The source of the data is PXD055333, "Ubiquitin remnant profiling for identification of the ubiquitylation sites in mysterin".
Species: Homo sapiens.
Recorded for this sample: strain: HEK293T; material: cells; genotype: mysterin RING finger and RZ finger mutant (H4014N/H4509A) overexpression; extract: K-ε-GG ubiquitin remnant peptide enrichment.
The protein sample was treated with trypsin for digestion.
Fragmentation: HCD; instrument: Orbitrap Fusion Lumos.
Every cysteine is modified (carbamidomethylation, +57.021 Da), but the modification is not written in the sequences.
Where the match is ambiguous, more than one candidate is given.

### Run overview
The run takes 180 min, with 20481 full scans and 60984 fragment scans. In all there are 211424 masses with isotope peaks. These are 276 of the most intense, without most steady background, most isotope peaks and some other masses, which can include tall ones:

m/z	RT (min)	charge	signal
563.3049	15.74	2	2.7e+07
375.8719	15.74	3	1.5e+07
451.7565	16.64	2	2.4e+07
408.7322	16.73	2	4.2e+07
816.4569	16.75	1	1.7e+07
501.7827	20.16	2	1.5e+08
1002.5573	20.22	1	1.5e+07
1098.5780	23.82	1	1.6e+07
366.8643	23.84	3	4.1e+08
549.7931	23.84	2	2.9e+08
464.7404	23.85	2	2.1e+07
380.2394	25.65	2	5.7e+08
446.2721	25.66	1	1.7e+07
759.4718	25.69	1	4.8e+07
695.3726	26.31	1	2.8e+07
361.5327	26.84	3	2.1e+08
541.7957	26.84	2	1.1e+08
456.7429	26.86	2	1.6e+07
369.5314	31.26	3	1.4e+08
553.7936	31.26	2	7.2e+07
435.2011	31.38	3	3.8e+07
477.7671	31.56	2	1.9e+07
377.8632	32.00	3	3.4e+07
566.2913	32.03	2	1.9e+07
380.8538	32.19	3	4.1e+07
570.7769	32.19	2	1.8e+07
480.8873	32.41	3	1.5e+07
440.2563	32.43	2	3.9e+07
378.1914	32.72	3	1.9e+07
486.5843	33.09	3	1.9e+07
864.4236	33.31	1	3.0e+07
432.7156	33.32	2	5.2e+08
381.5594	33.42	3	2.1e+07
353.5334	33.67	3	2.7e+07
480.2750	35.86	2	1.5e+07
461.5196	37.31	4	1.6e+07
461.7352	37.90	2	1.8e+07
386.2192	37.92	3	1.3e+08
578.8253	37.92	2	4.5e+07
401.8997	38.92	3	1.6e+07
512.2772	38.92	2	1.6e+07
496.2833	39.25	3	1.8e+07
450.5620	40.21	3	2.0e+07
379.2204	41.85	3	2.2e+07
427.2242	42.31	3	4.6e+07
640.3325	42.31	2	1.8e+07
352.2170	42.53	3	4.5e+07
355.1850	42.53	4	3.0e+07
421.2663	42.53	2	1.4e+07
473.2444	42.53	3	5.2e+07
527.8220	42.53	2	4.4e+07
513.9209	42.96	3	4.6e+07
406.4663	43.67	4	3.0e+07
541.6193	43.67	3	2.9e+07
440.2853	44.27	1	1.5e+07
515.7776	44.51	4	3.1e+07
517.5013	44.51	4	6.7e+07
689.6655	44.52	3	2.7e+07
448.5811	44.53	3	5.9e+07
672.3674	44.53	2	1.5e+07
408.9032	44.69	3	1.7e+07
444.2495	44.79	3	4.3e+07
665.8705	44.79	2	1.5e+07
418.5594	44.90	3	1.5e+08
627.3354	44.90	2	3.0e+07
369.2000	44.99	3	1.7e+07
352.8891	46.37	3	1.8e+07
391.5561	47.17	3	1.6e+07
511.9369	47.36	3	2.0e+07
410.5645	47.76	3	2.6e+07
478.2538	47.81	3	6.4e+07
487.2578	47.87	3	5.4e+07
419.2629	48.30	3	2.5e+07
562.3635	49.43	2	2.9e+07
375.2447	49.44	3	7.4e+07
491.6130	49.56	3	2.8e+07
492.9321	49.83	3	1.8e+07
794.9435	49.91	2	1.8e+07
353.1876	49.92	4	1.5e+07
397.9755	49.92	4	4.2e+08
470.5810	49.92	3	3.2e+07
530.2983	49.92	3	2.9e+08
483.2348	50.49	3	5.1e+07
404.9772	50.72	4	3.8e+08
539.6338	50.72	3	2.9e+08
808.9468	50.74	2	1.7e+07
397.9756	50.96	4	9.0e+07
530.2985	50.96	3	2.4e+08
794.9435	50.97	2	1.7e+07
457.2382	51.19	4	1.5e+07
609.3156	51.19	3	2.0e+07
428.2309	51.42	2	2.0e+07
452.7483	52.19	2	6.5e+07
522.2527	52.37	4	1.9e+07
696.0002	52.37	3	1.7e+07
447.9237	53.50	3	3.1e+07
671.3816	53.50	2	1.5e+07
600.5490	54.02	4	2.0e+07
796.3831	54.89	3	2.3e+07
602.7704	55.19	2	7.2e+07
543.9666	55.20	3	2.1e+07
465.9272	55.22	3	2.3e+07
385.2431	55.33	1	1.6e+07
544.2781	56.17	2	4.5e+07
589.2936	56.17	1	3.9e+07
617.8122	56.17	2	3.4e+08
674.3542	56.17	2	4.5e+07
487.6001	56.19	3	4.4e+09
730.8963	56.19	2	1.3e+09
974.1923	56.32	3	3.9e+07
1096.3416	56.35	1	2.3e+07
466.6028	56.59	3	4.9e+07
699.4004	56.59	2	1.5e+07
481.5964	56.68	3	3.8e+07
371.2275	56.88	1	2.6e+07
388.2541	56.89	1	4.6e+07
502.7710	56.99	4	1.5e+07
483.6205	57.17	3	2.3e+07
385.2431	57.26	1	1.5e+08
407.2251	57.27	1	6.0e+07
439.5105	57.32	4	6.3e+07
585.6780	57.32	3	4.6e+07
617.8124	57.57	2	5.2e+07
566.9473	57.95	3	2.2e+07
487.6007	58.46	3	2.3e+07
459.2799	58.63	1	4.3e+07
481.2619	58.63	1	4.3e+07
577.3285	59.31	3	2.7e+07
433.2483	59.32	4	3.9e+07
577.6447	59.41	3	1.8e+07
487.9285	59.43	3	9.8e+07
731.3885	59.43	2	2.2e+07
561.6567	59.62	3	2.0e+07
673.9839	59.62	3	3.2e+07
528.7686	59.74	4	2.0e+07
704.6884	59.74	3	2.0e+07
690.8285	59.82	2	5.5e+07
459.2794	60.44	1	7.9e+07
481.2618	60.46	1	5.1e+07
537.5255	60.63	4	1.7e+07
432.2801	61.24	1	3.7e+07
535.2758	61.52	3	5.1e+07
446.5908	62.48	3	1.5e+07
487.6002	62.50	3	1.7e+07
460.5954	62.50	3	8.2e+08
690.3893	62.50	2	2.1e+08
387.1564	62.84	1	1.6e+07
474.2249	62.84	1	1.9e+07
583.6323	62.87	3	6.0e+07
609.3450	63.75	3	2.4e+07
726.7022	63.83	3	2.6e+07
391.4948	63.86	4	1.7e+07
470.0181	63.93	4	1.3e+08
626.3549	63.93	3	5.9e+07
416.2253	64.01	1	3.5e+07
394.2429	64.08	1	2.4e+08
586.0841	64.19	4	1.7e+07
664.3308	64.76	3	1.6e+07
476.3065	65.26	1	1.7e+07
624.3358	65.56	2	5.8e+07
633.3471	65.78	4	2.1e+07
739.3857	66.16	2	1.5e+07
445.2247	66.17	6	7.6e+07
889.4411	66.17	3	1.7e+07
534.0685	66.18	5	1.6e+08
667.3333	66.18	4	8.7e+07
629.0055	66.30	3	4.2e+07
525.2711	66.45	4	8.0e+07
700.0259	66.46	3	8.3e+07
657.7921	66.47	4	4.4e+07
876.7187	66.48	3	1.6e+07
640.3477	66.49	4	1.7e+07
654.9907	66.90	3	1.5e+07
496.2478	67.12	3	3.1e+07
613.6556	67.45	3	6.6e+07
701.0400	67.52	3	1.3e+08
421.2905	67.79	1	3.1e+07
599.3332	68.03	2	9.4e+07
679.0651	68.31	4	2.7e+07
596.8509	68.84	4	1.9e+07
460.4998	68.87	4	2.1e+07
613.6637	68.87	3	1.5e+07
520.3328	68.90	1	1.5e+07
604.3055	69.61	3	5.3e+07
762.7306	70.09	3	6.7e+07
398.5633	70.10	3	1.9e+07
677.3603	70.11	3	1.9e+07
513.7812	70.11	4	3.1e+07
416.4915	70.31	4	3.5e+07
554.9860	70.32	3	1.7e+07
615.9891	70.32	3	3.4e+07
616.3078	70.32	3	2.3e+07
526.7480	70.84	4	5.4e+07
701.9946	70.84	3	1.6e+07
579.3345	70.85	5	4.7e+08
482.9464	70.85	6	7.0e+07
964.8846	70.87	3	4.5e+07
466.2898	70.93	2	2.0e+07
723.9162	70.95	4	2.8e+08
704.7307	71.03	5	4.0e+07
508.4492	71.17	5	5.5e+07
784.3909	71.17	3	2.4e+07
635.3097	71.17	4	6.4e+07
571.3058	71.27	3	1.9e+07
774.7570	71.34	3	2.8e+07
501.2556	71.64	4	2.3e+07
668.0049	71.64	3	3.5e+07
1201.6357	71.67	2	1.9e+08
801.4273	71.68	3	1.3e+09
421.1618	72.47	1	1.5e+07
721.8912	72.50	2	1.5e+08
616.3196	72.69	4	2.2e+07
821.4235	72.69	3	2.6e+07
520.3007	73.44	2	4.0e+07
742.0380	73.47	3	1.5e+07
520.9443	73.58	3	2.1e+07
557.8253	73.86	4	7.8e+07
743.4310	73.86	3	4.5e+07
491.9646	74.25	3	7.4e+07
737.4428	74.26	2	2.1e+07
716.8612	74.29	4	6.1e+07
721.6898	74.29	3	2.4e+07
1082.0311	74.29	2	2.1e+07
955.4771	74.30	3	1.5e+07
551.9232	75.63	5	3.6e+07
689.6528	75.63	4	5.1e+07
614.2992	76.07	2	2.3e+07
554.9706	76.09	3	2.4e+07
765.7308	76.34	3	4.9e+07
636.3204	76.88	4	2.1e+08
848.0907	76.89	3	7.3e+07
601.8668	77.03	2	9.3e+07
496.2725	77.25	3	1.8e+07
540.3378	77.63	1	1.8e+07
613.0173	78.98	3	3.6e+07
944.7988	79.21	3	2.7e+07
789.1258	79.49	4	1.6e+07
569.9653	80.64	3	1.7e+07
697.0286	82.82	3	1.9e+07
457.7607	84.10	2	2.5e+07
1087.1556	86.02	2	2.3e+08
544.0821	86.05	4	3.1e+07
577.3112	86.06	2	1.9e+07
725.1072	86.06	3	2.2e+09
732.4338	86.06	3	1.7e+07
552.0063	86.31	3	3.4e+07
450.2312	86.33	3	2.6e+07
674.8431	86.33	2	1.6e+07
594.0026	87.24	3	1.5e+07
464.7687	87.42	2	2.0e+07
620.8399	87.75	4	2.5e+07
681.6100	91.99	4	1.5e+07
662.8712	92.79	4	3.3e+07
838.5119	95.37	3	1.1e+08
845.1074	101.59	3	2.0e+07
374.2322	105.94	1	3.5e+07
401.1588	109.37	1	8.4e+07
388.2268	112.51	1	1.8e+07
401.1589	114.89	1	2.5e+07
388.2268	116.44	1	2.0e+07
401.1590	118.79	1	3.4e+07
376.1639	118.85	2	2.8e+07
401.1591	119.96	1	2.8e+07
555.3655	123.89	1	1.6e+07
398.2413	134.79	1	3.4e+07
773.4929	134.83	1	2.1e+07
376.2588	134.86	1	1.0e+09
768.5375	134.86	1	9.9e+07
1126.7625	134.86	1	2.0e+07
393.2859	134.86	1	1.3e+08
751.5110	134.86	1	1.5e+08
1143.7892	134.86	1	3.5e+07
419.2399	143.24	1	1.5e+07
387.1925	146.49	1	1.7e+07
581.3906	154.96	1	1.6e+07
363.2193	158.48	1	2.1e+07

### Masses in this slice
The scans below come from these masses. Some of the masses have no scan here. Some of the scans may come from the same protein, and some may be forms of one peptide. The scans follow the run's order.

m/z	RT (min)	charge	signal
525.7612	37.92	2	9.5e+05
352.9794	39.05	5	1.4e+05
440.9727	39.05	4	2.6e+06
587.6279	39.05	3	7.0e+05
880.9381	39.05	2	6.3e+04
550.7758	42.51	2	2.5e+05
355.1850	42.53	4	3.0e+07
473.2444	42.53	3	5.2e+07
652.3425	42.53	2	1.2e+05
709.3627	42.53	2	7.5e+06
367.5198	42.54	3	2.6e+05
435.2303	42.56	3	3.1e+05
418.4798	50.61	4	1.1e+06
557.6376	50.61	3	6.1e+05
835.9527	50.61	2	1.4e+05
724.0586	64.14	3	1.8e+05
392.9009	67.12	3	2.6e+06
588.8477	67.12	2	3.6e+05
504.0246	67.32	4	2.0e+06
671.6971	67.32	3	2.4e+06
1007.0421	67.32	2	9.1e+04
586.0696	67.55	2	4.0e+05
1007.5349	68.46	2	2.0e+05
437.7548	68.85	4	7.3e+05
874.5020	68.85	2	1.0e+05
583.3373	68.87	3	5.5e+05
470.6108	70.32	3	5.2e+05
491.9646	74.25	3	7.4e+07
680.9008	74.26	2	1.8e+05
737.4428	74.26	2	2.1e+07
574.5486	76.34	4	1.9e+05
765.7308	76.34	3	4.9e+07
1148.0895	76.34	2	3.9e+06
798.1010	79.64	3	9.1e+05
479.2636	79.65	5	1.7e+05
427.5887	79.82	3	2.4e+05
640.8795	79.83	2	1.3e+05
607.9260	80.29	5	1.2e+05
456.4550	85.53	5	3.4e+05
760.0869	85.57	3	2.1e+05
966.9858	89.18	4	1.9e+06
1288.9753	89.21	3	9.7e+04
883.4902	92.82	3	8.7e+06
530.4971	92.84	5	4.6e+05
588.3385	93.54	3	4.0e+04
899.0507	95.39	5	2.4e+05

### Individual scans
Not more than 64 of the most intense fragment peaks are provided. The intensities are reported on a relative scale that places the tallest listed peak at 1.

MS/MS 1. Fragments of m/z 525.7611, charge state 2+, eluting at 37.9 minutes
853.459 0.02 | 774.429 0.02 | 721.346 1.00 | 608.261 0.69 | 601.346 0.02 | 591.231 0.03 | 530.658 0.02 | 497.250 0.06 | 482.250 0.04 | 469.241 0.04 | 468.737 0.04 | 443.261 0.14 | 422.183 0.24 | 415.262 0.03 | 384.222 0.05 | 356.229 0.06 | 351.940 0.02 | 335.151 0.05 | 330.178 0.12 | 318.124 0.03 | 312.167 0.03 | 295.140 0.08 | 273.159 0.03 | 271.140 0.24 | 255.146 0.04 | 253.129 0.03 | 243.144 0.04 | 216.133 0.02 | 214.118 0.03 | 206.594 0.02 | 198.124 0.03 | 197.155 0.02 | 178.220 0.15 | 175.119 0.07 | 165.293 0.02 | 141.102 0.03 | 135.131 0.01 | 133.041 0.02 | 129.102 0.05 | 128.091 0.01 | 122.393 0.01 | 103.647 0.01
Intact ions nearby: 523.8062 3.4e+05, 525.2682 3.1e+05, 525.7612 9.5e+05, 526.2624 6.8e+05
Assignment: SK(gg)IWSCR - very strong, 99%
From: E3 ubiquitin-protein ligase RNF213 (RNF213, Q63HN8)
Explained peaks: 721.346 -> y5 | 608.261 -> y4 | 422.183 -> y3 | 443.261 -> b3 | 330.178 -> b2 | 175.119 -> y1 | 356.229 -> int. K(gg)I | 335.151 -> y2 | 482.250 -> y6++ | 318.124 -> y2-NH3 | 312.167 -> b2-H2O | 591.231 -> y4-NH3 | 133.041 -> Imm-C(cam)

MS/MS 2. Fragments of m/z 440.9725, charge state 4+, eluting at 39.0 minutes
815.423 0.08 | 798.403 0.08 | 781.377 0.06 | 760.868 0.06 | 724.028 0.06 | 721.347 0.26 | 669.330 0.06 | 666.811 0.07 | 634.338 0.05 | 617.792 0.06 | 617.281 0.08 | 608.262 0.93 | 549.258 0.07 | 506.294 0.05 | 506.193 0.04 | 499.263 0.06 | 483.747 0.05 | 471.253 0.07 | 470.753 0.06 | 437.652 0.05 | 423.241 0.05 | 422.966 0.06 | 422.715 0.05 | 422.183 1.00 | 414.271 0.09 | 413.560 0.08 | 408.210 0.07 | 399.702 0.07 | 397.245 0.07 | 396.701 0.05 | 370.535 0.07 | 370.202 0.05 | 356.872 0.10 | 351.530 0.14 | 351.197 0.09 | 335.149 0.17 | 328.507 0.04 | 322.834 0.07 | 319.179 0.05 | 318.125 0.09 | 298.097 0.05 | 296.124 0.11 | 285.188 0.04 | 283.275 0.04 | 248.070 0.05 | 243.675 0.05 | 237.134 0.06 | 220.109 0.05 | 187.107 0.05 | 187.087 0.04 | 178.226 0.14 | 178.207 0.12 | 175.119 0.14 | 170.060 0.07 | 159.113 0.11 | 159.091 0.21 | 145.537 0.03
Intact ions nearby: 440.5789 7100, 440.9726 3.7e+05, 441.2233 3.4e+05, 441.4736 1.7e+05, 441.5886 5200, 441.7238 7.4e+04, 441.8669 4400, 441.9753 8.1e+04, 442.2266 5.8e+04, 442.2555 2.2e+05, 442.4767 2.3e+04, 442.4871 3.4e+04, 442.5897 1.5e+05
Relative to scan 1, this peptide measures about 710.35 Da heavier. The peaks in common include that scan's y1, y2, y3, y4 and y5.
Assignment: KSVVHCSK(gg)IWSCR - strong, 90%; or K(gg)SVVHCSKIWSCR - very weak, 10%
These differ only in where the modification sits.
From: E3 ubiquitin-protein ligase RNF213 (RNF213, Q63HN8)
Explained peaks under the best match: 422.183 -> y3 | 608.262 -> y4 | 721.347 -> y5 | 159.091 -> Imm-W | 335.149 -> y2 | 175.119 -> y1 | 296.124 -> y4-NH3++ | 159.113 -> int. SV-CO | 318.125 -> y2-NH3 | 414.271 -> b4 | 798.403 -> b7 | 397.245 -> b4-NH3 | 399.702 -> b7++ | 781.377 -> b7-NH3 | 237.134 -> int. VH | 298.097 -> int. HC | 248.070 -> int. CS | 187.107 -> int. SV

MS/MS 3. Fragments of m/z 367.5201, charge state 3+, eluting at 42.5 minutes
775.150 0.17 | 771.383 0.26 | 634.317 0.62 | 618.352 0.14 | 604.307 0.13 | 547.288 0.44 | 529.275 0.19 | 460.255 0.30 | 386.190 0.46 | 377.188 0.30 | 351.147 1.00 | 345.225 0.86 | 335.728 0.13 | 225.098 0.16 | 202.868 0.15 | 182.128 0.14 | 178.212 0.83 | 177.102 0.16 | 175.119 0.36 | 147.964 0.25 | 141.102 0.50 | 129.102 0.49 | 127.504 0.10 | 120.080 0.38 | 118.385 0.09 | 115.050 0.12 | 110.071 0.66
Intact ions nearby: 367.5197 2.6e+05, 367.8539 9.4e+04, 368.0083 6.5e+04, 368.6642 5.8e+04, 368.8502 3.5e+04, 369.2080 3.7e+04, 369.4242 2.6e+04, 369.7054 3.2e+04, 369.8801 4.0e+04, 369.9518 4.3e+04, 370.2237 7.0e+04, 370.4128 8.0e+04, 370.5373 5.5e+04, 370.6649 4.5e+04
Assignment: SK(gg)HSSDGLR - very strong, 99%
From: E3 ubiquitin-protein ligase RNF213 (RNF213, Q63HN8)
Explained peaks: 345.225 -> y3 | 110.071 -> Imm-H | 634.317 -> y6 | 386.190 -> y7++ | 547.288 -> y5 | 175.119 -> y1 | 460.255 -> y4 | 377.188 -> y7-H2O++ | 771.383 -> y7 | 529.275 -> y5-H2O | 225.098 -> int. HS

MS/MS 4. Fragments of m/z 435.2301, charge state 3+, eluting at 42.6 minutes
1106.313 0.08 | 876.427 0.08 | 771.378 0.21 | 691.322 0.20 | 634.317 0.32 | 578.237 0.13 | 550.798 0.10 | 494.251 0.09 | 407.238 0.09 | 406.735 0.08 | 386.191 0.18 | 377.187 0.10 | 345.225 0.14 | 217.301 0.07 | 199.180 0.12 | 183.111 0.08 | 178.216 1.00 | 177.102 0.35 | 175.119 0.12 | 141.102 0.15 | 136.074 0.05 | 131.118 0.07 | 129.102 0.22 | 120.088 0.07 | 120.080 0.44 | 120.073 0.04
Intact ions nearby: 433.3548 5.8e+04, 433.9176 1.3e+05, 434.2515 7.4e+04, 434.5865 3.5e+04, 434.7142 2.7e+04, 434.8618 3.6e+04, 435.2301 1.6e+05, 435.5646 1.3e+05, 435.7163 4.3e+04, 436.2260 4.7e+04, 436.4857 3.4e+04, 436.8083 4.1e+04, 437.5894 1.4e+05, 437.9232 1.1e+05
Against scan 3, this peptide measures about 203.13 Da heavier. The two peak together, so the shorter may have broken off the longer in the ion source. The peaks in common include scan 3's y1, y3, y6, y7 and y7++.
Assignment: GFLSKHSSDGLR - strong, 90%
From: E3 ubiquitin-protein ligase RNF213 (RNF213, Q63HN8)
Explained peaks: 120.080 -> Imm-F | 177.102 -> a2 | 634.317 -> y6 | 771.378 -> y7 | 386.191 -> y7++ | 345.225 -> y3 | 175.119 -> y1 | 377.187 -> y7-H2O++

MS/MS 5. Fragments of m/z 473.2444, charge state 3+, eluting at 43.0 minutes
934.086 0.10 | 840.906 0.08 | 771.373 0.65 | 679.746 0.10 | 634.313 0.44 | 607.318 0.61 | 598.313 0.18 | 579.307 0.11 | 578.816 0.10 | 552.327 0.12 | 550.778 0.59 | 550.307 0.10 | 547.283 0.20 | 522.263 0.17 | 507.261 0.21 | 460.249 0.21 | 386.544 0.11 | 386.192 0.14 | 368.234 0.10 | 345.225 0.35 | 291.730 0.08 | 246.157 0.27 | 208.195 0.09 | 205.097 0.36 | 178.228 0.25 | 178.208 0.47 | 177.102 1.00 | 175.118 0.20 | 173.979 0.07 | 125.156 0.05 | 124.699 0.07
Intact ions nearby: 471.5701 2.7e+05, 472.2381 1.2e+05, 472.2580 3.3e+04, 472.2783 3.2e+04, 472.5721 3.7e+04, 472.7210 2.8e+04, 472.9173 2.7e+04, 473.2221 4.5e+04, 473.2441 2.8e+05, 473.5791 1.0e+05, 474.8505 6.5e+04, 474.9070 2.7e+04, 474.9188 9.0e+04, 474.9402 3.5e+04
Compared with scan 4, the neutral mass is about 114.04 Da heavier. Shared peaks include scan 4's y1, y3, y6, y7 and y7++.
Assignment: GFLSK(gg)HSSDGLR - very strong, 99%
From: E3 ubiquitin-protein ligase RNF213 (RNF213, Q63HN8)
Explained peaks: 177.102 -> a2 | 771.373 -> y7 | 607.318 -> y10++ | 550.778 -> y9++ | 634.313 -> y6 | 205.097 -> b2 | 345.225 -> y3 | 507.261 -> y8++ | 460.249 -> y4 | 547.283 -> y5 | 175.118 -> y1 | 598.313 -> y10-H2O++ | 386.192 -> y7++

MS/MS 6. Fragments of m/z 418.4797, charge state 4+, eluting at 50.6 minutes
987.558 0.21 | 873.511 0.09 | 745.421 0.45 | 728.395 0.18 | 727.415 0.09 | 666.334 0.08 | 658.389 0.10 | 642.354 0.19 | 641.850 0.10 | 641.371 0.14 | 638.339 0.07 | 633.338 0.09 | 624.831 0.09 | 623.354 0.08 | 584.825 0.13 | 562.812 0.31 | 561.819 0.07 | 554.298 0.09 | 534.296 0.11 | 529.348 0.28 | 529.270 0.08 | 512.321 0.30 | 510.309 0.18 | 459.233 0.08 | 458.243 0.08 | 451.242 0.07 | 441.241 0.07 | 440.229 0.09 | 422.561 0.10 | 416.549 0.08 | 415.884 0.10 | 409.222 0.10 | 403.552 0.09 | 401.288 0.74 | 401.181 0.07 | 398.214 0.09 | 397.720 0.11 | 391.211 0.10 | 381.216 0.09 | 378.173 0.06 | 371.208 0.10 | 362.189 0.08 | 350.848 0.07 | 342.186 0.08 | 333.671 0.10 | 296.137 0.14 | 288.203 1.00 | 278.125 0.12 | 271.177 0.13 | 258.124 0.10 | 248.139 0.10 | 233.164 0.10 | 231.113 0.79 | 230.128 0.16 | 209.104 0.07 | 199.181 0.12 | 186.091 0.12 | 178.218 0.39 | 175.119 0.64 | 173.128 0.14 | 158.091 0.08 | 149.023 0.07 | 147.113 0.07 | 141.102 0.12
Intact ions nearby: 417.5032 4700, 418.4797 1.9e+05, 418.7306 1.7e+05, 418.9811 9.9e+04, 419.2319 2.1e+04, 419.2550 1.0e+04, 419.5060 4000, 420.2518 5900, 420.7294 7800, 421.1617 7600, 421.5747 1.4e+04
Assignment: QFLSAHK(gg)SEQLLR - very strong, 99%
From: E3 ubiquitin-protein ligase RNF213 (RNF213, Q63HN8)
Explained peaks: 288.203 -> y2 | 401.288 -> y3 | 175.119 -> y1 | 745.421 -> y6 | 562.812 -> y8++ | 512.321 -> y4-NH3 | 529.348 -> y4 | 987.558 -> y7 | 728.395 -> y6-NH3 | 296.137 -> int. SAH | 271.177 -> y2-NH3 | 278.125 -> int. SAH-H2O | 258.124 -> b2-H2O | 409.222 -> int. LSAH | 248.139 -> a2 | 333.671 -> b6-H2O++ | 641.850 -> y10++ | 371.208 -> b3-H2O | 658.389 -> y5 | 554.298 -> y8-NH3++ | 633.338 -> y10-NH3++ | 727.415 -> y6-H2O | 666.334 -> b6-H2O | 158.091 -> y1-NH3 | 458.243 -> b4-H2O | 209.104 -> int. AH | 451.242 -> int. AHK(gg)

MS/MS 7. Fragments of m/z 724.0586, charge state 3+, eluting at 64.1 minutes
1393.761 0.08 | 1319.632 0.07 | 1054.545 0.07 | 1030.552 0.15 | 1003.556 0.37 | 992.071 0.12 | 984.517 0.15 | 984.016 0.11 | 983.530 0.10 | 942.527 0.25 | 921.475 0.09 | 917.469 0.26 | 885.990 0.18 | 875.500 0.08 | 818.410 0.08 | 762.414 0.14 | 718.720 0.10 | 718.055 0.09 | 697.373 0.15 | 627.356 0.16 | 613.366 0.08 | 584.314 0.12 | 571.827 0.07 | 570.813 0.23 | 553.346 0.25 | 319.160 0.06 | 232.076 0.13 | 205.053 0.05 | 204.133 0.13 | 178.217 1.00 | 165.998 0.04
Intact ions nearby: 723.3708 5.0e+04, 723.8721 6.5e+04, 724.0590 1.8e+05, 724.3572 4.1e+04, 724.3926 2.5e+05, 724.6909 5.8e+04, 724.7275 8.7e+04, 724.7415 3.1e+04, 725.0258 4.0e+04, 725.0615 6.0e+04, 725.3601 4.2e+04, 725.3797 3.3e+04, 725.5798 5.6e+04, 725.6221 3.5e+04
Assignment: RITVEYLQHIVEQK(gg)N(deam)GK - moderate, 80%
From: E3 ubiquitin-protein ligase RNF213 (RNF213, Q63HN8), if the peptide is right
Explained peaks: 1003.556 -> b8 | 917.469 -> y7 | 570.813 -> b9++ | 627.356 -> b10++ | 1030.552 -> y8 | 984.517 -> b15++ 13C | 762.414 -> b6 | 204.133 -> y2 | 584.314 -> y9++ | 984.016 -> b15++ | 718.055 -> parent-H2O+++ | 875.500 -> b7 | 818.410 -> y6 | 319.160 -> y3

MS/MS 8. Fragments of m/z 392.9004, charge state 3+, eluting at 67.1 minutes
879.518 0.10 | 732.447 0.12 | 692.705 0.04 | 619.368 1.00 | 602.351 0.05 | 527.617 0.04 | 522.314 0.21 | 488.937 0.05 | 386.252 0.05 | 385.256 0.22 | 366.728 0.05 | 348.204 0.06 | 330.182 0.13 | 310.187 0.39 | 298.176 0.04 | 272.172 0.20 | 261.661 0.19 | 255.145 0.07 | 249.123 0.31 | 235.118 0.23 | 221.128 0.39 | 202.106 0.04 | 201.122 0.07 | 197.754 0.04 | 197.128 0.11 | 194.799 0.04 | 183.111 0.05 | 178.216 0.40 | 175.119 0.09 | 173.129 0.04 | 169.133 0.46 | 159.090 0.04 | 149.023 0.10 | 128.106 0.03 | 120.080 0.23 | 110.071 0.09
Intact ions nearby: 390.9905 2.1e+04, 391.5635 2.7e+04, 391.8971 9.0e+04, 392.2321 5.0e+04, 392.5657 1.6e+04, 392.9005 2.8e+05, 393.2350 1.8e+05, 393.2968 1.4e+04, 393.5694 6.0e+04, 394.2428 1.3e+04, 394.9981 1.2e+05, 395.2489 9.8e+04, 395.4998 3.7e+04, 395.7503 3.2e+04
Assignment: PVTFLPHLPR - very strong, 99%
From: E3 ubiquitin-protein ligase RNF213 (RNF213, Q63HN8)
Explained peaks: 619.368 -> y5 | 169.133 -> a2 | 221.128 -> int. TF-CO | 310.187 -> y5++ | 249.123 -> int. TF | 235.118 -> int. PH | 120.080 -> Imm-F | 385.256 -> y3 | 522.314 -> y4 | 272.172 -> y2 | 261.661 -> y4++ | 732.447 -> y6 | 197.128 -> b2 | 879.518 -> y7 | 110.071 -> Imm-H | 175.119 -> y1 | 201.122 -> int. VT | 255.145 -> y2-NH3 | 348.204 -> int. LPH | 183.111 -> int. VT-H2O | 366.728 -> y6++ | 298.176 -> b3 | 173.129 -> int. VT-CO

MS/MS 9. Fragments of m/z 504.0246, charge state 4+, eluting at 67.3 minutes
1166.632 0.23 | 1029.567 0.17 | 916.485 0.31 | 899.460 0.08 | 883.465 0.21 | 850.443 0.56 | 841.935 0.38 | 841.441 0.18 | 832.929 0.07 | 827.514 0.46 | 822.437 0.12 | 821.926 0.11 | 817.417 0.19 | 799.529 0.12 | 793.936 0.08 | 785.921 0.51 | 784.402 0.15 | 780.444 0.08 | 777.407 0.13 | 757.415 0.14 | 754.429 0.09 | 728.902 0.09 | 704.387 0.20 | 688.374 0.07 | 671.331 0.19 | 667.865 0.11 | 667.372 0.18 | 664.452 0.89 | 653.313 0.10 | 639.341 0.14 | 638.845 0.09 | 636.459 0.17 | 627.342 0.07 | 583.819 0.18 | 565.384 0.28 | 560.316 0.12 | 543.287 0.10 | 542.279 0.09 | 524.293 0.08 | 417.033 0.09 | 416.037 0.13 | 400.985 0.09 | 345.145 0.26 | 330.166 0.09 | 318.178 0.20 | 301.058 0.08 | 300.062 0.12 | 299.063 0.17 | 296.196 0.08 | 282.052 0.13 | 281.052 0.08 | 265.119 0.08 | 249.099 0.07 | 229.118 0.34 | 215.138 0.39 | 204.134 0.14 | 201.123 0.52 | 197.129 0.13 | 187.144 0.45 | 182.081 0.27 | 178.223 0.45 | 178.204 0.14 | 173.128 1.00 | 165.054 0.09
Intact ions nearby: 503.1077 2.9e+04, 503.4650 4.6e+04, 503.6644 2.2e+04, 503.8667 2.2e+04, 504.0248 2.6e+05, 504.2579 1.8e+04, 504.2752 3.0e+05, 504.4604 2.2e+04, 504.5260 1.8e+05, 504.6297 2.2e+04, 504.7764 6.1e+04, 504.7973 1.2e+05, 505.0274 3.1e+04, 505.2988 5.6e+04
Assignment: ITVEYLQHIVEQK(gg)NGK - very strong, 99%
From: E3 ubiquitin-protein ligase RNF213 (RNF213, Q63HN8)
Explained peaks: 850.443 -> y13++ | 785.921 -> y12++ | 187.144 -> a2 | 215.138 -> b2 | 841.935 -> y13-NH3++ | 916.485 -> y7 | 1166.632 -> y9 | 704.387 -> y11++ | 318.178 -> y3 | 817.417 -> y6 | 583.819 -> y9++ | 841.441 -> y13-H2O++ | 1029.567 -> y8 | 639.341 -> y10-NH3++ | 204.134 -> y2 | 777.407 -> y12-NH3++ | 197.129 -> b2-H2O | 560.316 -> y4 | 543.287 -> y4-NH3 | 638.845 -> y10-H2O++ | 330.166 -> int. TVE | 899.460 -> y7-NH3 | 296.196 -> b3-H2O | 688.374 -> y5

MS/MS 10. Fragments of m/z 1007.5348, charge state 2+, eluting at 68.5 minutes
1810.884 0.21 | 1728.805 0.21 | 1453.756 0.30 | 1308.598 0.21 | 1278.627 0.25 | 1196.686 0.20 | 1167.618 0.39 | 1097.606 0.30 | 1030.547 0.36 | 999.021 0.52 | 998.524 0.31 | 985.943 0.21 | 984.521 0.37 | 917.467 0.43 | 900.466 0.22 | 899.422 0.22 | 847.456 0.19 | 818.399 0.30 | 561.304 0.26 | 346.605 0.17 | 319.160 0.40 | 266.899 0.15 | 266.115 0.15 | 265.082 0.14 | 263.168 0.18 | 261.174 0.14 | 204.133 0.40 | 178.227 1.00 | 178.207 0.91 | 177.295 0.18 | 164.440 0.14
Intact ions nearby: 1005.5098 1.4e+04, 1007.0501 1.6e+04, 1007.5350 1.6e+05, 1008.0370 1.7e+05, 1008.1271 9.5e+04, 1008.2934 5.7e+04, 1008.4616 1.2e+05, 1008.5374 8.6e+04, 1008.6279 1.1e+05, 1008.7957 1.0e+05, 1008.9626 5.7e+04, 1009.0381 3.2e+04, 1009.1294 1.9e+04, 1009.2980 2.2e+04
Assignment: ITVEYLQHIVEQK(gg)N(deam)GK - weak, 45%
From: E3 ubiquitin-protein ligase RNF213 (RNF213, Q63HN8), if the peptide is right
Explained peaks: 999.021 -> parent-NH3++ | 917.467 -> y7 | 319.160 -> y3 | 204.133 -> y2 | 1167.618 -> y9 | 984.521 -> b8 | 1030.547 -> y8 | 998.524 -> parent-H2O++ | 1453.756 -> b12 | 818.399 -> y6 | 1097.606 -> b9 | 561.304 -> y4 | 1278.627 -> y10-NH3 | 900.466 -> y14++ | 1196.686 -> b10 | 847.456 -> b7

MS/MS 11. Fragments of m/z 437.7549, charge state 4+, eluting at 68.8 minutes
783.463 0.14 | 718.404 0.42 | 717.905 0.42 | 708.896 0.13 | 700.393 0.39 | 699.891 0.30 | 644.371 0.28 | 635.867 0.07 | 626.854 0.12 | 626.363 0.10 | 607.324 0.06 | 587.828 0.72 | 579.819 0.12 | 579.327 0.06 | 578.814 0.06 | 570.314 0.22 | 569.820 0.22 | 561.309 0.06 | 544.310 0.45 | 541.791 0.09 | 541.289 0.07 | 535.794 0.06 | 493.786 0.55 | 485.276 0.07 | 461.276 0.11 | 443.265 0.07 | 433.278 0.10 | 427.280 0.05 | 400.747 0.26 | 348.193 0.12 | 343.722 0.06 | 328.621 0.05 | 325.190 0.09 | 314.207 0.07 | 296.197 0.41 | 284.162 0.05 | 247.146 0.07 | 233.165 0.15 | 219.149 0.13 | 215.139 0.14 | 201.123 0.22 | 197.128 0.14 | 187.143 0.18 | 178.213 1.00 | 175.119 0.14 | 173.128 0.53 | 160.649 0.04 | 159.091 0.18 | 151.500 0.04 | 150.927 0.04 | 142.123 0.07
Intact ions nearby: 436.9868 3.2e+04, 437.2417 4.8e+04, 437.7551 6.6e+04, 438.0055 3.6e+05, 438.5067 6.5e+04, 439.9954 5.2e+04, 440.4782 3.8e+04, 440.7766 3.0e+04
Assignment: ITVFLSTWNK(gg)LRR - very strong, 99%
From: E3 ubiquitin-protein ligase RNF213 (RNF213, Q63HN8)
Explained peaks: 587.828 -> y8++ | 493.786 -> y6++ | 173.128 -> int. TV-CO | 544.310 -> y7++ | 718.404 -> y10++ 13C | 717.905 -> y10++ | 296.197 -> b3-H2O | 700.393 -> b11-H2O++ | 644.371 -> y9++ | 400.747 -> y5++ | 201.123 -> int. TV | 159.091 -> Imm-W | 187.143 -> a2 | 175.119 -> y1 | 783.463 -> y5-NH3 | 197.128 -> b2-H2O | 215.139 -> b2 | 219.149 -> int. VF-CO | 708.896 -> y10-H2O++ | 348.193 -> int. TVF | 461.276 -> b4 | 433.278 -> a4 | 247.146 -> int. VF | 485.276 -> y6-NH3++ | 443.265 -> b4-H2O | 314.207 -> b3 | 535.794 -> y7-NH3++ | 578.814 -> y8-H2O++ | 343.722 -> y4++ | 427.280 -> y3-NH3

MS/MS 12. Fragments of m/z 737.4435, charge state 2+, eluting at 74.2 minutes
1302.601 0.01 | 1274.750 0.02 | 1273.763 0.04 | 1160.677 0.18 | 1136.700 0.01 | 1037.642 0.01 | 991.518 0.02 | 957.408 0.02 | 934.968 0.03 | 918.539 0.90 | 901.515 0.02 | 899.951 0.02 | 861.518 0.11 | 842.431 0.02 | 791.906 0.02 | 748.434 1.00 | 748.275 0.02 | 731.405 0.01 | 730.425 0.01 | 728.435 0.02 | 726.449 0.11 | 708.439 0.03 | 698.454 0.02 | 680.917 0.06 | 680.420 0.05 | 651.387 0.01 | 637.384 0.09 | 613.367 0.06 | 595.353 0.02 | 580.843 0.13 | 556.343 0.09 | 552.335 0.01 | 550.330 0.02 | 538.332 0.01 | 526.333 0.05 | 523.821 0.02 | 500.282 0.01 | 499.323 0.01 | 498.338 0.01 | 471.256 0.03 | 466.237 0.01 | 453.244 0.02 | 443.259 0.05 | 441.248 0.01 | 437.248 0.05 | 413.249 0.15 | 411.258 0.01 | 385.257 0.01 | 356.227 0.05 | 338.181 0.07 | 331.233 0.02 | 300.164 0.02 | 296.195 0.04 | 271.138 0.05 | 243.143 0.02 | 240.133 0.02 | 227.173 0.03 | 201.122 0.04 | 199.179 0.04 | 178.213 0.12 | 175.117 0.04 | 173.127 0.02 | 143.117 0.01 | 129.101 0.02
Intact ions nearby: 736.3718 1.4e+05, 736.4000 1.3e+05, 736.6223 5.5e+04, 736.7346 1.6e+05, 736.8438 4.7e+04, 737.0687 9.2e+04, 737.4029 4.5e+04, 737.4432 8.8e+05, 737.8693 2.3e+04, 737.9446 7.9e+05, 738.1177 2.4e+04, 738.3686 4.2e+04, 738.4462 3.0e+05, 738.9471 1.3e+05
Assignment: LSLK(gg)GIPTLVYR - very strong, 99%
From: E3 ubiquitin-protein ligase RNF213 (RNF213, Q63HN8)
Explained peaks: 748.434 -> y6 | 918.539 -> y8 | 1160.677 -> y9 | 413.249 -> int. LK(gg)G | 580.843 -> y9++ | 726.449 -> b6 | 861.518 -> y7 | 556.343 -> b4 | 637.384 -> y10++ | 338.181 -> y2 | 613.367 -> b5 | 443.259 -> int. SLK(gg) | 356.227 -> int. LK(gg) | 526.333 -> int. LK(gg)GI | 437.248 -> y3 | 201.122 -> b2 | 175.117 -> y1 | 1273.763 -> y10 | 296.195 -> b3-H2O | 708.439 -> b6-H2O | 300.164 -> int. K(gg)G | 728.435 -> parent-H2O++ | 550.330 -> y4 | 698.454 -> a6 | 595.353 -> b5-H2O | 173.127 -> a2 | 901.515 -> y8-NH3 | 651.387 -> y5 | 731.405 -> y6-NH3 | 1136.700 -> b10 | 411.258 -> int. PTLV | 730.425 -> y6-H2O | 500.282 -> int. SLK(gg)G | 538.332 -> b4-H2O | 1037.642 -> b9

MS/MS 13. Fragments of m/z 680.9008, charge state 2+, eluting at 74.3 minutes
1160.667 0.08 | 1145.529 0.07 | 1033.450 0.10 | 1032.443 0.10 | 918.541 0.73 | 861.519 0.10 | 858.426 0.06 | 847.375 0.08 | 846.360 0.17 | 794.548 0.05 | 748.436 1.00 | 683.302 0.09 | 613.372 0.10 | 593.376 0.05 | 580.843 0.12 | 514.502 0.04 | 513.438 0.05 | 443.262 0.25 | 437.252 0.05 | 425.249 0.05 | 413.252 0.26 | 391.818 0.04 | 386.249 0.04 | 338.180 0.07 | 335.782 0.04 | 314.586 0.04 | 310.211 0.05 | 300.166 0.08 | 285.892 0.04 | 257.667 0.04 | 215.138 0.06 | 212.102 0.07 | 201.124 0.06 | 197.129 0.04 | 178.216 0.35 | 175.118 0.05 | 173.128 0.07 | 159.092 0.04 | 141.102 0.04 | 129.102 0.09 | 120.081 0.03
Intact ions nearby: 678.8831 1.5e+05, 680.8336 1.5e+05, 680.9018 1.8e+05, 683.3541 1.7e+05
Compared with scan 12, this peptide measures about 113.09 Da lighter. The peaks in common include that scan's y1, y2, y3, y6, y7, y8 and y9++. Shifted by that mass: that scan's b4 to 443.262 (b3 here), b6 to 613.372 (b5 here).
Assignment: SLK(gg)GIPTLVYR - very strong, 99%
From: E3 ubiquitin-protein ligase RNF213 (RNF213, Q63HN8)
Explained peaks: 748.436 -> y6 | 918.541 -> y8 | 413.252 -> int. LK(gg)G | 443.262 -> b3 | 580.843 -> y9++ | 861.519 -> y7 | 613.372 -> b5 | 300.166 -> int. K(gg)G | 173.128 -> a2 | 338.180 -> y2 | 201.124 -> b2 | 215.138 -> int. TL | 425.249 -> b3-H2O | 175.118 -> y1 | 437.252 -> y3 | 197.129 -> int. TL-H2O

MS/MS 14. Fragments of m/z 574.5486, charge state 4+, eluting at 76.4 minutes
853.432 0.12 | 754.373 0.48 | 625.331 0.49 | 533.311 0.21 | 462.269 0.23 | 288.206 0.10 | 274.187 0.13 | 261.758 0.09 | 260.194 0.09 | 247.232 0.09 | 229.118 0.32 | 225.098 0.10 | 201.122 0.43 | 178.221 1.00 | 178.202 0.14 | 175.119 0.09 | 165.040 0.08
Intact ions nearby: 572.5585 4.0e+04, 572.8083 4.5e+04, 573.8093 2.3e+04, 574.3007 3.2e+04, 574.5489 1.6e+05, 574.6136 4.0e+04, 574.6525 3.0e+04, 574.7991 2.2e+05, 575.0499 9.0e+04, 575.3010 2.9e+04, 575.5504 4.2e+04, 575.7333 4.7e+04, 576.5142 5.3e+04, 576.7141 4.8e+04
Assignment: DLVK(gg)QFQNVQQVEYSSIR - strong, 90%
From: E3 ubiquitin-protein ligase RNF213 (RNF213, Q63HN8)
Explained peaks: 625.331 -> y5 | 754.373 -> y6 | 201.122 -> a2 | 229.118 -> b2 | 462.269 -> y4 | 288.206 -> y2 | 175.119 -> y1

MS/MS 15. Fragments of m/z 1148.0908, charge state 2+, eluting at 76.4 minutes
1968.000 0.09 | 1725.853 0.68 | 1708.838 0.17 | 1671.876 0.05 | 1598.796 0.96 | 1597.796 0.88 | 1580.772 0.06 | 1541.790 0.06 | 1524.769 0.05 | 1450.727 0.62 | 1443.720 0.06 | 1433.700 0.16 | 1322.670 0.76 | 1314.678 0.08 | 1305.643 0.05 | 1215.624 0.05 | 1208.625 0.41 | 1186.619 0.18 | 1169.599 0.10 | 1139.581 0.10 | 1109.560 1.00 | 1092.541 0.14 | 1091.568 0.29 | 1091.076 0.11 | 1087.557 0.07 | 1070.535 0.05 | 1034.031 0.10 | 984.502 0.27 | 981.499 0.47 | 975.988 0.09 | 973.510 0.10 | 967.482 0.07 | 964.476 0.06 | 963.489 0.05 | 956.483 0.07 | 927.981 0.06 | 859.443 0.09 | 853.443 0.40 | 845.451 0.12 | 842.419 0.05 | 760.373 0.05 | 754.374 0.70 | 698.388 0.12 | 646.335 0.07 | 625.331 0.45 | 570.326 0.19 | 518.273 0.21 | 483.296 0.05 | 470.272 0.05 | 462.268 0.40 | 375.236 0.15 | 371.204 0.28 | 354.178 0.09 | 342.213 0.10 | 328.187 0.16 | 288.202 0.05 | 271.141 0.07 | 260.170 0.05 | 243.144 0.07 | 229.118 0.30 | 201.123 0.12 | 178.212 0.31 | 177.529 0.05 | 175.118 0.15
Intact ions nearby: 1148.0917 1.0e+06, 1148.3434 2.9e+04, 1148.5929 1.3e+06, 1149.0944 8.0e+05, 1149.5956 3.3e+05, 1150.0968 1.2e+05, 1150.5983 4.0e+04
The same neutral mass as scan 14, at another charge and at about the same time. The peaks in common include scan 14's b2, y1, y2, y4, y5 and y6.
Assignment: DLVK(gg)QFQNVQQVEYSSIR - very strong, 99%
From: E3 ubiquitin-protein ligase RNF213 (RNF213, Q63HN8)
Explained peaks: 1109.560 -> y9 | 1598.796 -> y13 13C | 1597.796 -> y13 | 1322.670 -> y11 | 754.374 -> y6 | 1725.853 -> y14 | 1450.727 -> y12 | 981.499 -> y8 | 625.331 -> y5 | 1208.625 -> y10 | 462.268 -> y4 | 853.443 -> y7 | 229.118 -> b2 | 371.204 -> int. K(gg)Q | 984.502 -> y15++ | 518.273 -> int. K(gg)QF | 570.326 -> b4 | 1186.619 -> b9 | 1708.838 -> y14-NH3 | 328.187 -> b3 | 1433.700 -> y12-NH3 | 375.236 -> y3 | 175.118 -> y1 | 1092.541 -> y9-NH3 | 201.123 -> a2 | 845.451 -> b6 | 698.388 -> b5 | 1034.031 -> y16++ | 1139.581 -> parent-NH3++ | 973.510 -> b7 | 1169.599 -> b9-NH3 | 342.213 -> int. VK(gg) | 1968.000 -> y15 | 975.988 -> y15-NH3++ | 1314.678 -> b10 | 646.335 -> int. K(gg)QFQ | 1087.557 -> b8 | 956.483 -> b7-NH3 | 964.476 -> y8-NH3 | 1580.772 -> y13-NH3 | 1541.790 -> b12 | 1524.769 -> b12-NH3 | 1070.535 -> b8-NH3 | 288.202 -> y2 | 470.272 -> int. VK(gg)Q | 963.489 -> y8-H2O | 1305.643 -> y11-NH3

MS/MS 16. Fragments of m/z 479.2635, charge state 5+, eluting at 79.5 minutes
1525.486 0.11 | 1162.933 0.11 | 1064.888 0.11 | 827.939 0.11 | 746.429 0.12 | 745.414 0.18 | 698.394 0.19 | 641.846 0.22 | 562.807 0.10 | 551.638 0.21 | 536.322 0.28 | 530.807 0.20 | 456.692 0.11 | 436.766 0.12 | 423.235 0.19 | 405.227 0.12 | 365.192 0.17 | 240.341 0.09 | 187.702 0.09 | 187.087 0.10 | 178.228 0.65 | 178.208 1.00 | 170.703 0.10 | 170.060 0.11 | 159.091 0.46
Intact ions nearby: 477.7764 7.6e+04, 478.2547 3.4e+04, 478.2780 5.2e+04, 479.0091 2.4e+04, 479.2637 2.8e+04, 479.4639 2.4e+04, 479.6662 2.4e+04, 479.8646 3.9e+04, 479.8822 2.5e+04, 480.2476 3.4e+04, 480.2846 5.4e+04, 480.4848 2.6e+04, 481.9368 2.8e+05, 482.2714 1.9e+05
Compared with scan 6, the neutral mass is about 721.39 Da heavier. The peaks in common include scan 6's y6, y8++ and y10++.
Assignment: HTIALWQFLSAHK(gg)SEQLLR - strong, 90%
From: E3 ubiquitin-protein ligase RNF213 (RNF213, Q63HN8)
Explained peaks: 159.091 -> Imm-W | 536.322 -> b5 | 641.846 -> y10++ | 698.394 -> y11++ | 423.235 -> b4 | 745.414 -> y6 | 405.227 -> b4-H2O | 562.807 -> y8++

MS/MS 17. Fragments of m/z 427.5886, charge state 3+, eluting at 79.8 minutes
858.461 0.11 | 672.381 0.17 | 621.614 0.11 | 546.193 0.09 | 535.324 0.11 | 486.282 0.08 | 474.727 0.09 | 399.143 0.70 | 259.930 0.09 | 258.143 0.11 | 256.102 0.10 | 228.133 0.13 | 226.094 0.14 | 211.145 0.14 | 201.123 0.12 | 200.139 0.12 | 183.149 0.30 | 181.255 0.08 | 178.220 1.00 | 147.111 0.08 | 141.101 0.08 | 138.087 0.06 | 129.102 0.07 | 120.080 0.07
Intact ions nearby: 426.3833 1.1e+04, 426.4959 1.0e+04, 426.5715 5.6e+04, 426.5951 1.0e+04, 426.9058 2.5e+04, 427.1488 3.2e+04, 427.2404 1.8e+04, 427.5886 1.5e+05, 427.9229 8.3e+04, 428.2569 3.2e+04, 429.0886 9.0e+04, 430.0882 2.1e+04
Assignment: VPILWHFLQK - very strong, 99%
From: E3 ubiquitin-protein ligase RNF213 (RNF213, Q63HN8)
Explained peaks: 672.381 -> y5 | 258.143 -> y2-NH3 | 858.461 -> y6 | 535.324 -> y4 | 147.111 -> y1 | 486.282 -> y7++ | 129.102 -> y1-H2O | 120.080 -> Imm-F | 138.087 -> y2++

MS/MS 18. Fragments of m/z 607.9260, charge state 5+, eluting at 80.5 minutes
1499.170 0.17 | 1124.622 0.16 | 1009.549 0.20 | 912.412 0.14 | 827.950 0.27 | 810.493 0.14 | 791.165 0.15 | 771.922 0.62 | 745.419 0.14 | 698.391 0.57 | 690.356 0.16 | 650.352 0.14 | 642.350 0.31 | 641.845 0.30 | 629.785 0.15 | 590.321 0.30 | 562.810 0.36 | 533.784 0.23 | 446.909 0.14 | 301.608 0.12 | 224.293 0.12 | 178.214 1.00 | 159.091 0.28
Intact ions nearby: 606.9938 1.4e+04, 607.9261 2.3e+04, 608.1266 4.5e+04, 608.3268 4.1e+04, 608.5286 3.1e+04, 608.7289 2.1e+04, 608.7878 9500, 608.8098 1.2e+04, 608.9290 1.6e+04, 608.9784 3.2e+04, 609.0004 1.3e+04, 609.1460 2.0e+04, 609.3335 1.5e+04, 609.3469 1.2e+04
Assignment: CQLK(gg)HTIALWQFLSAHK(gg)SEQLLR - very weak, 35%
From: E3 ubiquitin-protein ligase RNF213 (RNF213, Q63HN8), if the peptide is right
Explained peaks: 771.922 -> y12++ | 698.391 -> y11++ | 562.810 -> y8++ | 642.350 -> y10++ 13C | 641.845 -> y10++ | 590.321 -> b9++ | 159.091 -> Imm-W | 533.784 -> b8++ | 1124.622 -> y8 | 745.419 -> y6

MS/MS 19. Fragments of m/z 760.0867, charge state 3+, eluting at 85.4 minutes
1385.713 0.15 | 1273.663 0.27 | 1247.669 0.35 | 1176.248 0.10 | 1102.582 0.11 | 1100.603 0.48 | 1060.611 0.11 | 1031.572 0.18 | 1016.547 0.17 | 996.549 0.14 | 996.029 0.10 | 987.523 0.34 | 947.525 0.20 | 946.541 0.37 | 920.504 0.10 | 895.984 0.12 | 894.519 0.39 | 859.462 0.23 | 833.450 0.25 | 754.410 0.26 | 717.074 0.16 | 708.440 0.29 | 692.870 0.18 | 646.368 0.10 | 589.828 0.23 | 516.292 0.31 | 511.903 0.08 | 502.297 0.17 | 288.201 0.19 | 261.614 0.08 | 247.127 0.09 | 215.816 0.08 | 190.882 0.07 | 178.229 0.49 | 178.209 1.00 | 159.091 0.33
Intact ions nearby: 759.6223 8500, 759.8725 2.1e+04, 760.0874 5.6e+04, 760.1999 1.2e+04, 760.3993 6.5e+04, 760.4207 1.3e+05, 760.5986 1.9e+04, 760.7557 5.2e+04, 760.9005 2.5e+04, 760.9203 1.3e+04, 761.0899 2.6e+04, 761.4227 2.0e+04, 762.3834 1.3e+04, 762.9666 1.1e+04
Assignment: ERVPILWHFLQK(gg)EAELR - very strong, 99%
From: E3 ubiquitin-protein ligase RNF213 (RNF213, Q63HN8)
Explained peaks: 1100.603 -> y8 | 894.519 -> b7 | 1247.669 -> y9 | 987.523 -> y7 | 159.091 -> Imm-W | 516.292 -> b8++ | 708.440 -> b6 | 754.410 -> parent-NH3+++ | 833.450 -> y12-H2O++ | 589.828 -> b9++ | 859.462 -> y6 | 947.525 -> y14++ | 288.201 -> y2 | 1031.572 -> b8 | 692.870 -> y10++ | 717.074 -> y16+++ | 895.984 -> b13++ | 646.368 -> b10++ | 996.029 -> b15++

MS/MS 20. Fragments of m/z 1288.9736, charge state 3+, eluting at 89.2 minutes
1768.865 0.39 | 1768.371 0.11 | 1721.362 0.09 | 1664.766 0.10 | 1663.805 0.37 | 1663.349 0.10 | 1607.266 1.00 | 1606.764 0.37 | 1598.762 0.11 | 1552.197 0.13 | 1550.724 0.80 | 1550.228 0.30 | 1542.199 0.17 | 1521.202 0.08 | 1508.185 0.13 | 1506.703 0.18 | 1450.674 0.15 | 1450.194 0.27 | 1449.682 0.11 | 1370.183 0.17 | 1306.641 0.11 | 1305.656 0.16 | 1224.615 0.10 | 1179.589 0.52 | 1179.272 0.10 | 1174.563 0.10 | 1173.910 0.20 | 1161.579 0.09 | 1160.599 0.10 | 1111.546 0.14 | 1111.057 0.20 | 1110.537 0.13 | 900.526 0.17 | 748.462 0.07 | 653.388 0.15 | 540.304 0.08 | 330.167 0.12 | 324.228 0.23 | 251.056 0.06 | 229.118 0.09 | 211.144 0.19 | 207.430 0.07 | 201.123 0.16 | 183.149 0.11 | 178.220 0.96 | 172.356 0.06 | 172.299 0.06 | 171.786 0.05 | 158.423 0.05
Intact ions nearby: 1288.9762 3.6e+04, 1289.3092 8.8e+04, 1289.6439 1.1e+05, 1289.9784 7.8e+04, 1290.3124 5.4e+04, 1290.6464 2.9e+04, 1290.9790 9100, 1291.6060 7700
Assignment: DLTPLILSNCQYQVEEGRETVQEFDLEK(gg)IQR - strong, 90%
From: E3 ubiquitin-protein ligase RNF213 (RNF213, Q63HN8)
Explained peaks: 1607.266 -> y25++ 13C | 1550.724 -> y24++ 13C | 1768.865 -> y28++ 13C | 1606.764 -> y25++ | 1550.228 -> y24++ | 1450.194 -> y22++ 13C | 324.228 -> int. PLI | 1506.703 -> y23++ | 900.526 -> y6 | 201.123 -> a2 | 1305.656 -> y20++ | 653.388 -> b6 | 1110.537 -> y17++ | 330.167 -> b3 | 1768.371 -> y28++ | 1449.682 -> y22++ | 229.118 -> b2 | 540.304 -> b5 | 748.462 -> b7-H2O

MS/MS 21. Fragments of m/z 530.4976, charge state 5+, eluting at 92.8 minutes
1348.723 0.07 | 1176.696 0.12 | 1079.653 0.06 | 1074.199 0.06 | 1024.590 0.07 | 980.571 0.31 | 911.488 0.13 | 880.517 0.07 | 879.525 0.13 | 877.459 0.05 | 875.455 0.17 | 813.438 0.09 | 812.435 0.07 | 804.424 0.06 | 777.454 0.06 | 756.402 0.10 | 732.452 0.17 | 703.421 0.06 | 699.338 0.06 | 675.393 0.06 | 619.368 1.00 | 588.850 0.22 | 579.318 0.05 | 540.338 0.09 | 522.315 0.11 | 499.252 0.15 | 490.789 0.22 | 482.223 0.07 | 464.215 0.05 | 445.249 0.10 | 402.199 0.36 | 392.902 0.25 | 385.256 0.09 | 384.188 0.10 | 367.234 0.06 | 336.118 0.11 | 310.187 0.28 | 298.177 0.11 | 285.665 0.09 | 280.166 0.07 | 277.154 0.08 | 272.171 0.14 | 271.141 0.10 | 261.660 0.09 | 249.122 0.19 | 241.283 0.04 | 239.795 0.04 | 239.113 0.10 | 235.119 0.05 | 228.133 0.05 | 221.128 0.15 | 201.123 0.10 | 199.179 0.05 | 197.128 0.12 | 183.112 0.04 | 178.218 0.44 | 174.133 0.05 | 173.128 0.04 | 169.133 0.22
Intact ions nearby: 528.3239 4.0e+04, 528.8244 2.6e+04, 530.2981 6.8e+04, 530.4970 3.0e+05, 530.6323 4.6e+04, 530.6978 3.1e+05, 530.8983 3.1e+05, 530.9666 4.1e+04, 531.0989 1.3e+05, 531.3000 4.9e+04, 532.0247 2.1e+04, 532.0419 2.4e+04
Relative to scan 8, the neutral mass is about 1471.77 Da heavier. Shared peaks include scan 8's y2, y3, y4, y4++, y5, y5++, y6 and y7.
Assignment: ISSNPVAK(gg)IIYGDPVTFLPHLPR - very strong, 99%
From: E3 ubiquitin-protein ligase RNF213 (RNF213, Q63HN8)
Explained peaks: 619.368 -> y5 | 402.199 -> b4 | 980.571 -> y8 | 310.187 -> y5++ | 392.902 -> y10+++ | 169.133 -> int. PV-CO | 588.850 -> y10++ | 490.789 -> y8++ | 249.122 -> int. TF | 732.452 -> y6 | 221.128 -> int. TF-CO | 499.252 -> b5 | 272.171 -> y2 | 879.525 -> y7 | 911.488 -> b8 | 197.128 -> int. PV | 1176.696 -> y10 | 522.315 -> y4 | 298.177 -> int. PVT | 336.118 -> int. YGD | 756.402 -> y13++ | 201.123 -> b2 | 384.188 -> b4-H2O | 261.660 -> y4++ | 385.256 -> y3 | 277.154 -> int. IY | 1024.590 -> b9 | 280.166 -> int. PVT-H2O | 482.223 -> b5-NH3 | 1348.723 -> y12 | 804.424 -> y14-NH3++ | 1079.653 -> y9 | 235.119 -> int. PH | 173.128 -> a2 | 183.112 -> b2-H2O

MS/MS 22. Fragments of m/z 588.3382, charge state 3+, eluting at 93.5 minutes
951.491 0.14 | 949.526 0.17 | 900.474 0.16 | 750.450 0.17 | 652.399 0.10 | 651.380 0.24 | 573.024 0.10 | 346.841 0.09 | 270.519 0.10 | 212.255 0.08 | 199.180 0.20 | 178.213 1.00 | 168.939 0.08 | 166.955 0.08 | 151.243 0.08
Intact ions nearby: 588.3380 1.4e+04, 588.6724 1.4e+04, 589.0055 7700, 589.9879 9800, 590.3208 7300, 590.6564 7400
Assignment: RGLGLCATALVSYLIR - weak, 60%
From: E3 ubiquitin-protein ligase RNF213 (RNF213, Q63HN8), if the peptide is right
Explained peaks: 651.380 -> y5 | 750.450 -> y6 | 900.474 -> b9

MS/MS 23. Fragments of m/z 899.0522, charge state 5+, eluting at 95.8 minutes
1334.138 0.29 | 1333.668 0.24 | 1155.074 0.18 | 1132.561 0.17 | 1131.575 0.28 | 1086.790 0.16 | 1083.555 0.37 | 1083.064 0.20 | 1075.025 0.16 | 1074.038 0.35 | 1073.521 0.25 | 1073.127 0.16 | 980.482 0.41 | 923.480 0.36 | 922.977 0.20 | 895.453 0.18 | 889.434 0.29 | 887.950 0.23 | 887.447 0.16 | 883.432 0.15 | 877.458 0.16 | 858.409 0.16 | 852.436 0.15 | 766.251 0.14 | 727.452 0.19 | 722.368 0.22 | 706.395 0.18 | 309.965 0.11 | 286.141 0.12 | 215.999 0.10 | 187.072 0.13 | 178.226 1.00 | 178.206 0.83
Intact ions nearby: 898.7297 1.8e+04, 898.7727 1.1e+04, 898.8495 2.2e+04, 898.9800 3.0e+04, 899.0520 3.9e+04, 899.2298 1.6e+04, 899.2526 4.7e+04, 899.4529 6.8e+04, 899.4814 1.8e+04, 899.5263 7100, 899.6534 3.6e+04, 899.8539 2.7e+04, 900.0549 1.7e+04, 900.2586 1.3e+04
Assignment: LHNEIVYAVEK(gg)LSKENNSYSVDAAEVTELHVISYEVER - very weak, 30%; or LHNEIVYAVEKLSK(gg)ENNSYSVDAAEVTELHVISYEVER - very weak, 30%
These differ only in where the modification sits.
From: E3 ubiquitin-protein ligase RNF213 (RNF213, Q63HN8), if the peptide is right
Explained peaks under the best match: 980.482 -> y17++ | 1083.555 -> b18-NH3++ | 923.480 -> b8-NH3 | 1131.575 -> y9 | 1073.521 -> y19++ | 887.950 -> y15++ 13C | 1083.064 -> b18-H2O++ | 922.977 -> y16++ | 1155.074 -> y20++ | 895.453 -> y7 | 706.395 -> b6 | 877.458 -> y7-H2O | 887.447 -> y15++ | 852.436 -> b7-NH3 | 286.141 -> int. VDA

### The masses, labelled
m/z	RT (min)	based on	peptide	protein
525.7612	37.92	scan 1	SK(gg)IWSCR	RNF213
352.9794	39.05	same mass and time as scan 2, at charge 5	KSVVHCSK(gg)IWSCR (site uncertain)	RNF213
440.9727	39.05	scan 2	KSVVHCSK(gg)IWSCR (site uncertain)	RNF213
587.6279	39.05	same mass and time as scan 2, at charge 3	KSVVHCSK(gg)IWSCR (site uncertain)	RNF213
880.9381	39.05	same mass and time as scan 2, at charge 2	KSVVHCSK(gg)IWSCR (site uncertain)	RNF213
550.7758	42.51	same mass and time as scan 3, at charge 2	SK(gg)HSSDGLR	RNF213
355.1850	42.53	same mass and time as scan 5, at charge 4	GFLSK(gg)HSSDGLR	RNF213
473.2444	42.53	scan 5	GFLSK(gg)HSSDGLR	RNF213
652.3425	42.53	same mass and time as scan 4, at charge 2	GFLSKHSSDGLR	RNF213
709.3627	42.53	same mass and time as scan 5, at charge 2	GFLSK(gg)HSSDGLR	RNF213
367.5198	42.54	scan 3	SK(gg)HSSDGLR	RNF213
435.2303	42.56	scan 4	GFLSKHSSDGLR	RNF213
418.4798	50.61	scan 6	QFLSAHK(gg)SEQLLR	RNF213
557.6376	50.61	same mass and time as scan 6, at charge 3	QFLSAHK(gg)SEQLLR	RNF213
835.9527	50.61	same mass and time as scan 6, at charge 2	QFLSAHK(gg)SEQLLR	RNF213
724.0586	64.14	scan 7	RITVEYLQHIVEQK(gg)N(deam)GK (uncertain)	RNF213, if the peptide is right
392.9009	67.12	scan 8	PVTFLPHLPR	RNF213
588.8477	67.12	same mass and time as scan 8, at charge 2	PVTFLPHLPR	RNF213
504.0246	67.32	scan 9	ITVEYLQHIVEQK(gg)NGK	RNF213
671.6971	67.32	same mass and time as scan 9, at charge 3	ITVEYLQHIVEQK(gg)NGK	RNF213
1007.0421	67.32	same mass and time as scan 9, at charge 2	ITVEYLQHIVEQK(gg)NGK	RNF213
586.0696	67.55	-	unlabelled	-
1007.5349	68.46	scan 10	ITVEYLQHIVEQK(gg)N(deam)GK (only a guess)	RNF213, if the peptide is right
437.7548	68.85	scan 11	ITVFLSTWNK(gg)LRR	RNF213
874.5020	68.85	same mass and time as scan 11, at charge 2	ITVFLSTWNK(gg)LRR	RNF213
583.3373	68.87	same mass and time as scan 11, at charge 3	ITVFLSTWNK(gg)LRR	RNF213
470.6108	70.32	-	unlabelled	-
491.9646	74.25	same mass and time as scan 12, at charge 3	LSLK(gg)GIPTLVYR	RNF213
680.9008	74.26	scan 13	SLK(gg)GIPTLVYR	RNF213
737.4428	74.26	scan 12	LSLK(gg)GIPTLVYR	RNF213
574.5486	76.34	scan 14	DLVK(gg)QFQNVQQVEYSSIR	RNF213
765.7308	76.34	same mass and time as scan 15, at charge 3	DLVK(gg)QFQNVQQVEYSSIR	RNF213
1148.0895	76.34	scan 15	DLVK(gg)QFQNVQQVEYSSIR	RNF213
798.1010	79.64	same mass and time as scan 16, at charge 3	HTIALWQFLSAHK(gg)SEQLLR	RNF213
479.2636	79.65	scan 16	HTIALWQFLSAHK(gg)SEQLLR	RNF213
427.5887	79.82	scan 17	VPILWHFLQK	RNF213
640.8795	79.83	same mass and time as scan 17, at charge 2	VPILWHFLQK	RNF213
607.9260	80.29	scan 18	CQLK(gg)HTIALWQFLSAHK(gg)SEQLLR (only a guess)	RNF213, if the peptide is right
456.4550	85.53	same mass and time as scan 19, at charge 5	ERVPILWHFLQK(gg)EAELR	RNF213
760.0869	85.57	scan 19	ERVPILWHFLQK(gg)EAELR	RNF213
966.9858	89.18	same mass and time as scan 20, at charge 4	DLTPLILSNCQYQVEEGRETVQEFDLEK(gg)IQR	RNF213
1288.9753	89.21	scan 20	DLTPLILSNCQYQVEEGRETVQEFDLEK(gg)IQR	RNF213
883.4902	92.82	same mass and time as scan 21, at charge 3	ISSNPVAK(gg)IIYGDPVTFLPHLPR	RNF213
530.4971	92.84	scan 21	ISSNPVAK(gg)IIYGDPVTFLPHLPR	RNF213
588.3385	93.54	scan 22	RGLGLCATALVSYLIR (uncertain)	RNF213, if the peptide is right
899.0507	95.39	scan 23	LHNEIVYAVEK(gg)LSKENNSYSVDAAEVTELHVISYEVER (only a guess)	RNF213, if the peptide is right

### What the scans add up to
- Scans 1, 2, 3, 4, 5, 6, 8, 9, 11, 12, 13, 14, 15, 16, 17, 19, 20 and 21: 16 peptides of E3 ubiquitin-protein ligase RNF213 (RNF213, Q63HN8). These scans cover residues 4709-4744, 4747-4779, 4793-4822, 4829-4841, 4928-4958, 4971-4982 and 5074-5092 of its 5207 residues. Scans 7, 10, 18, 22 and 23 may belong here too.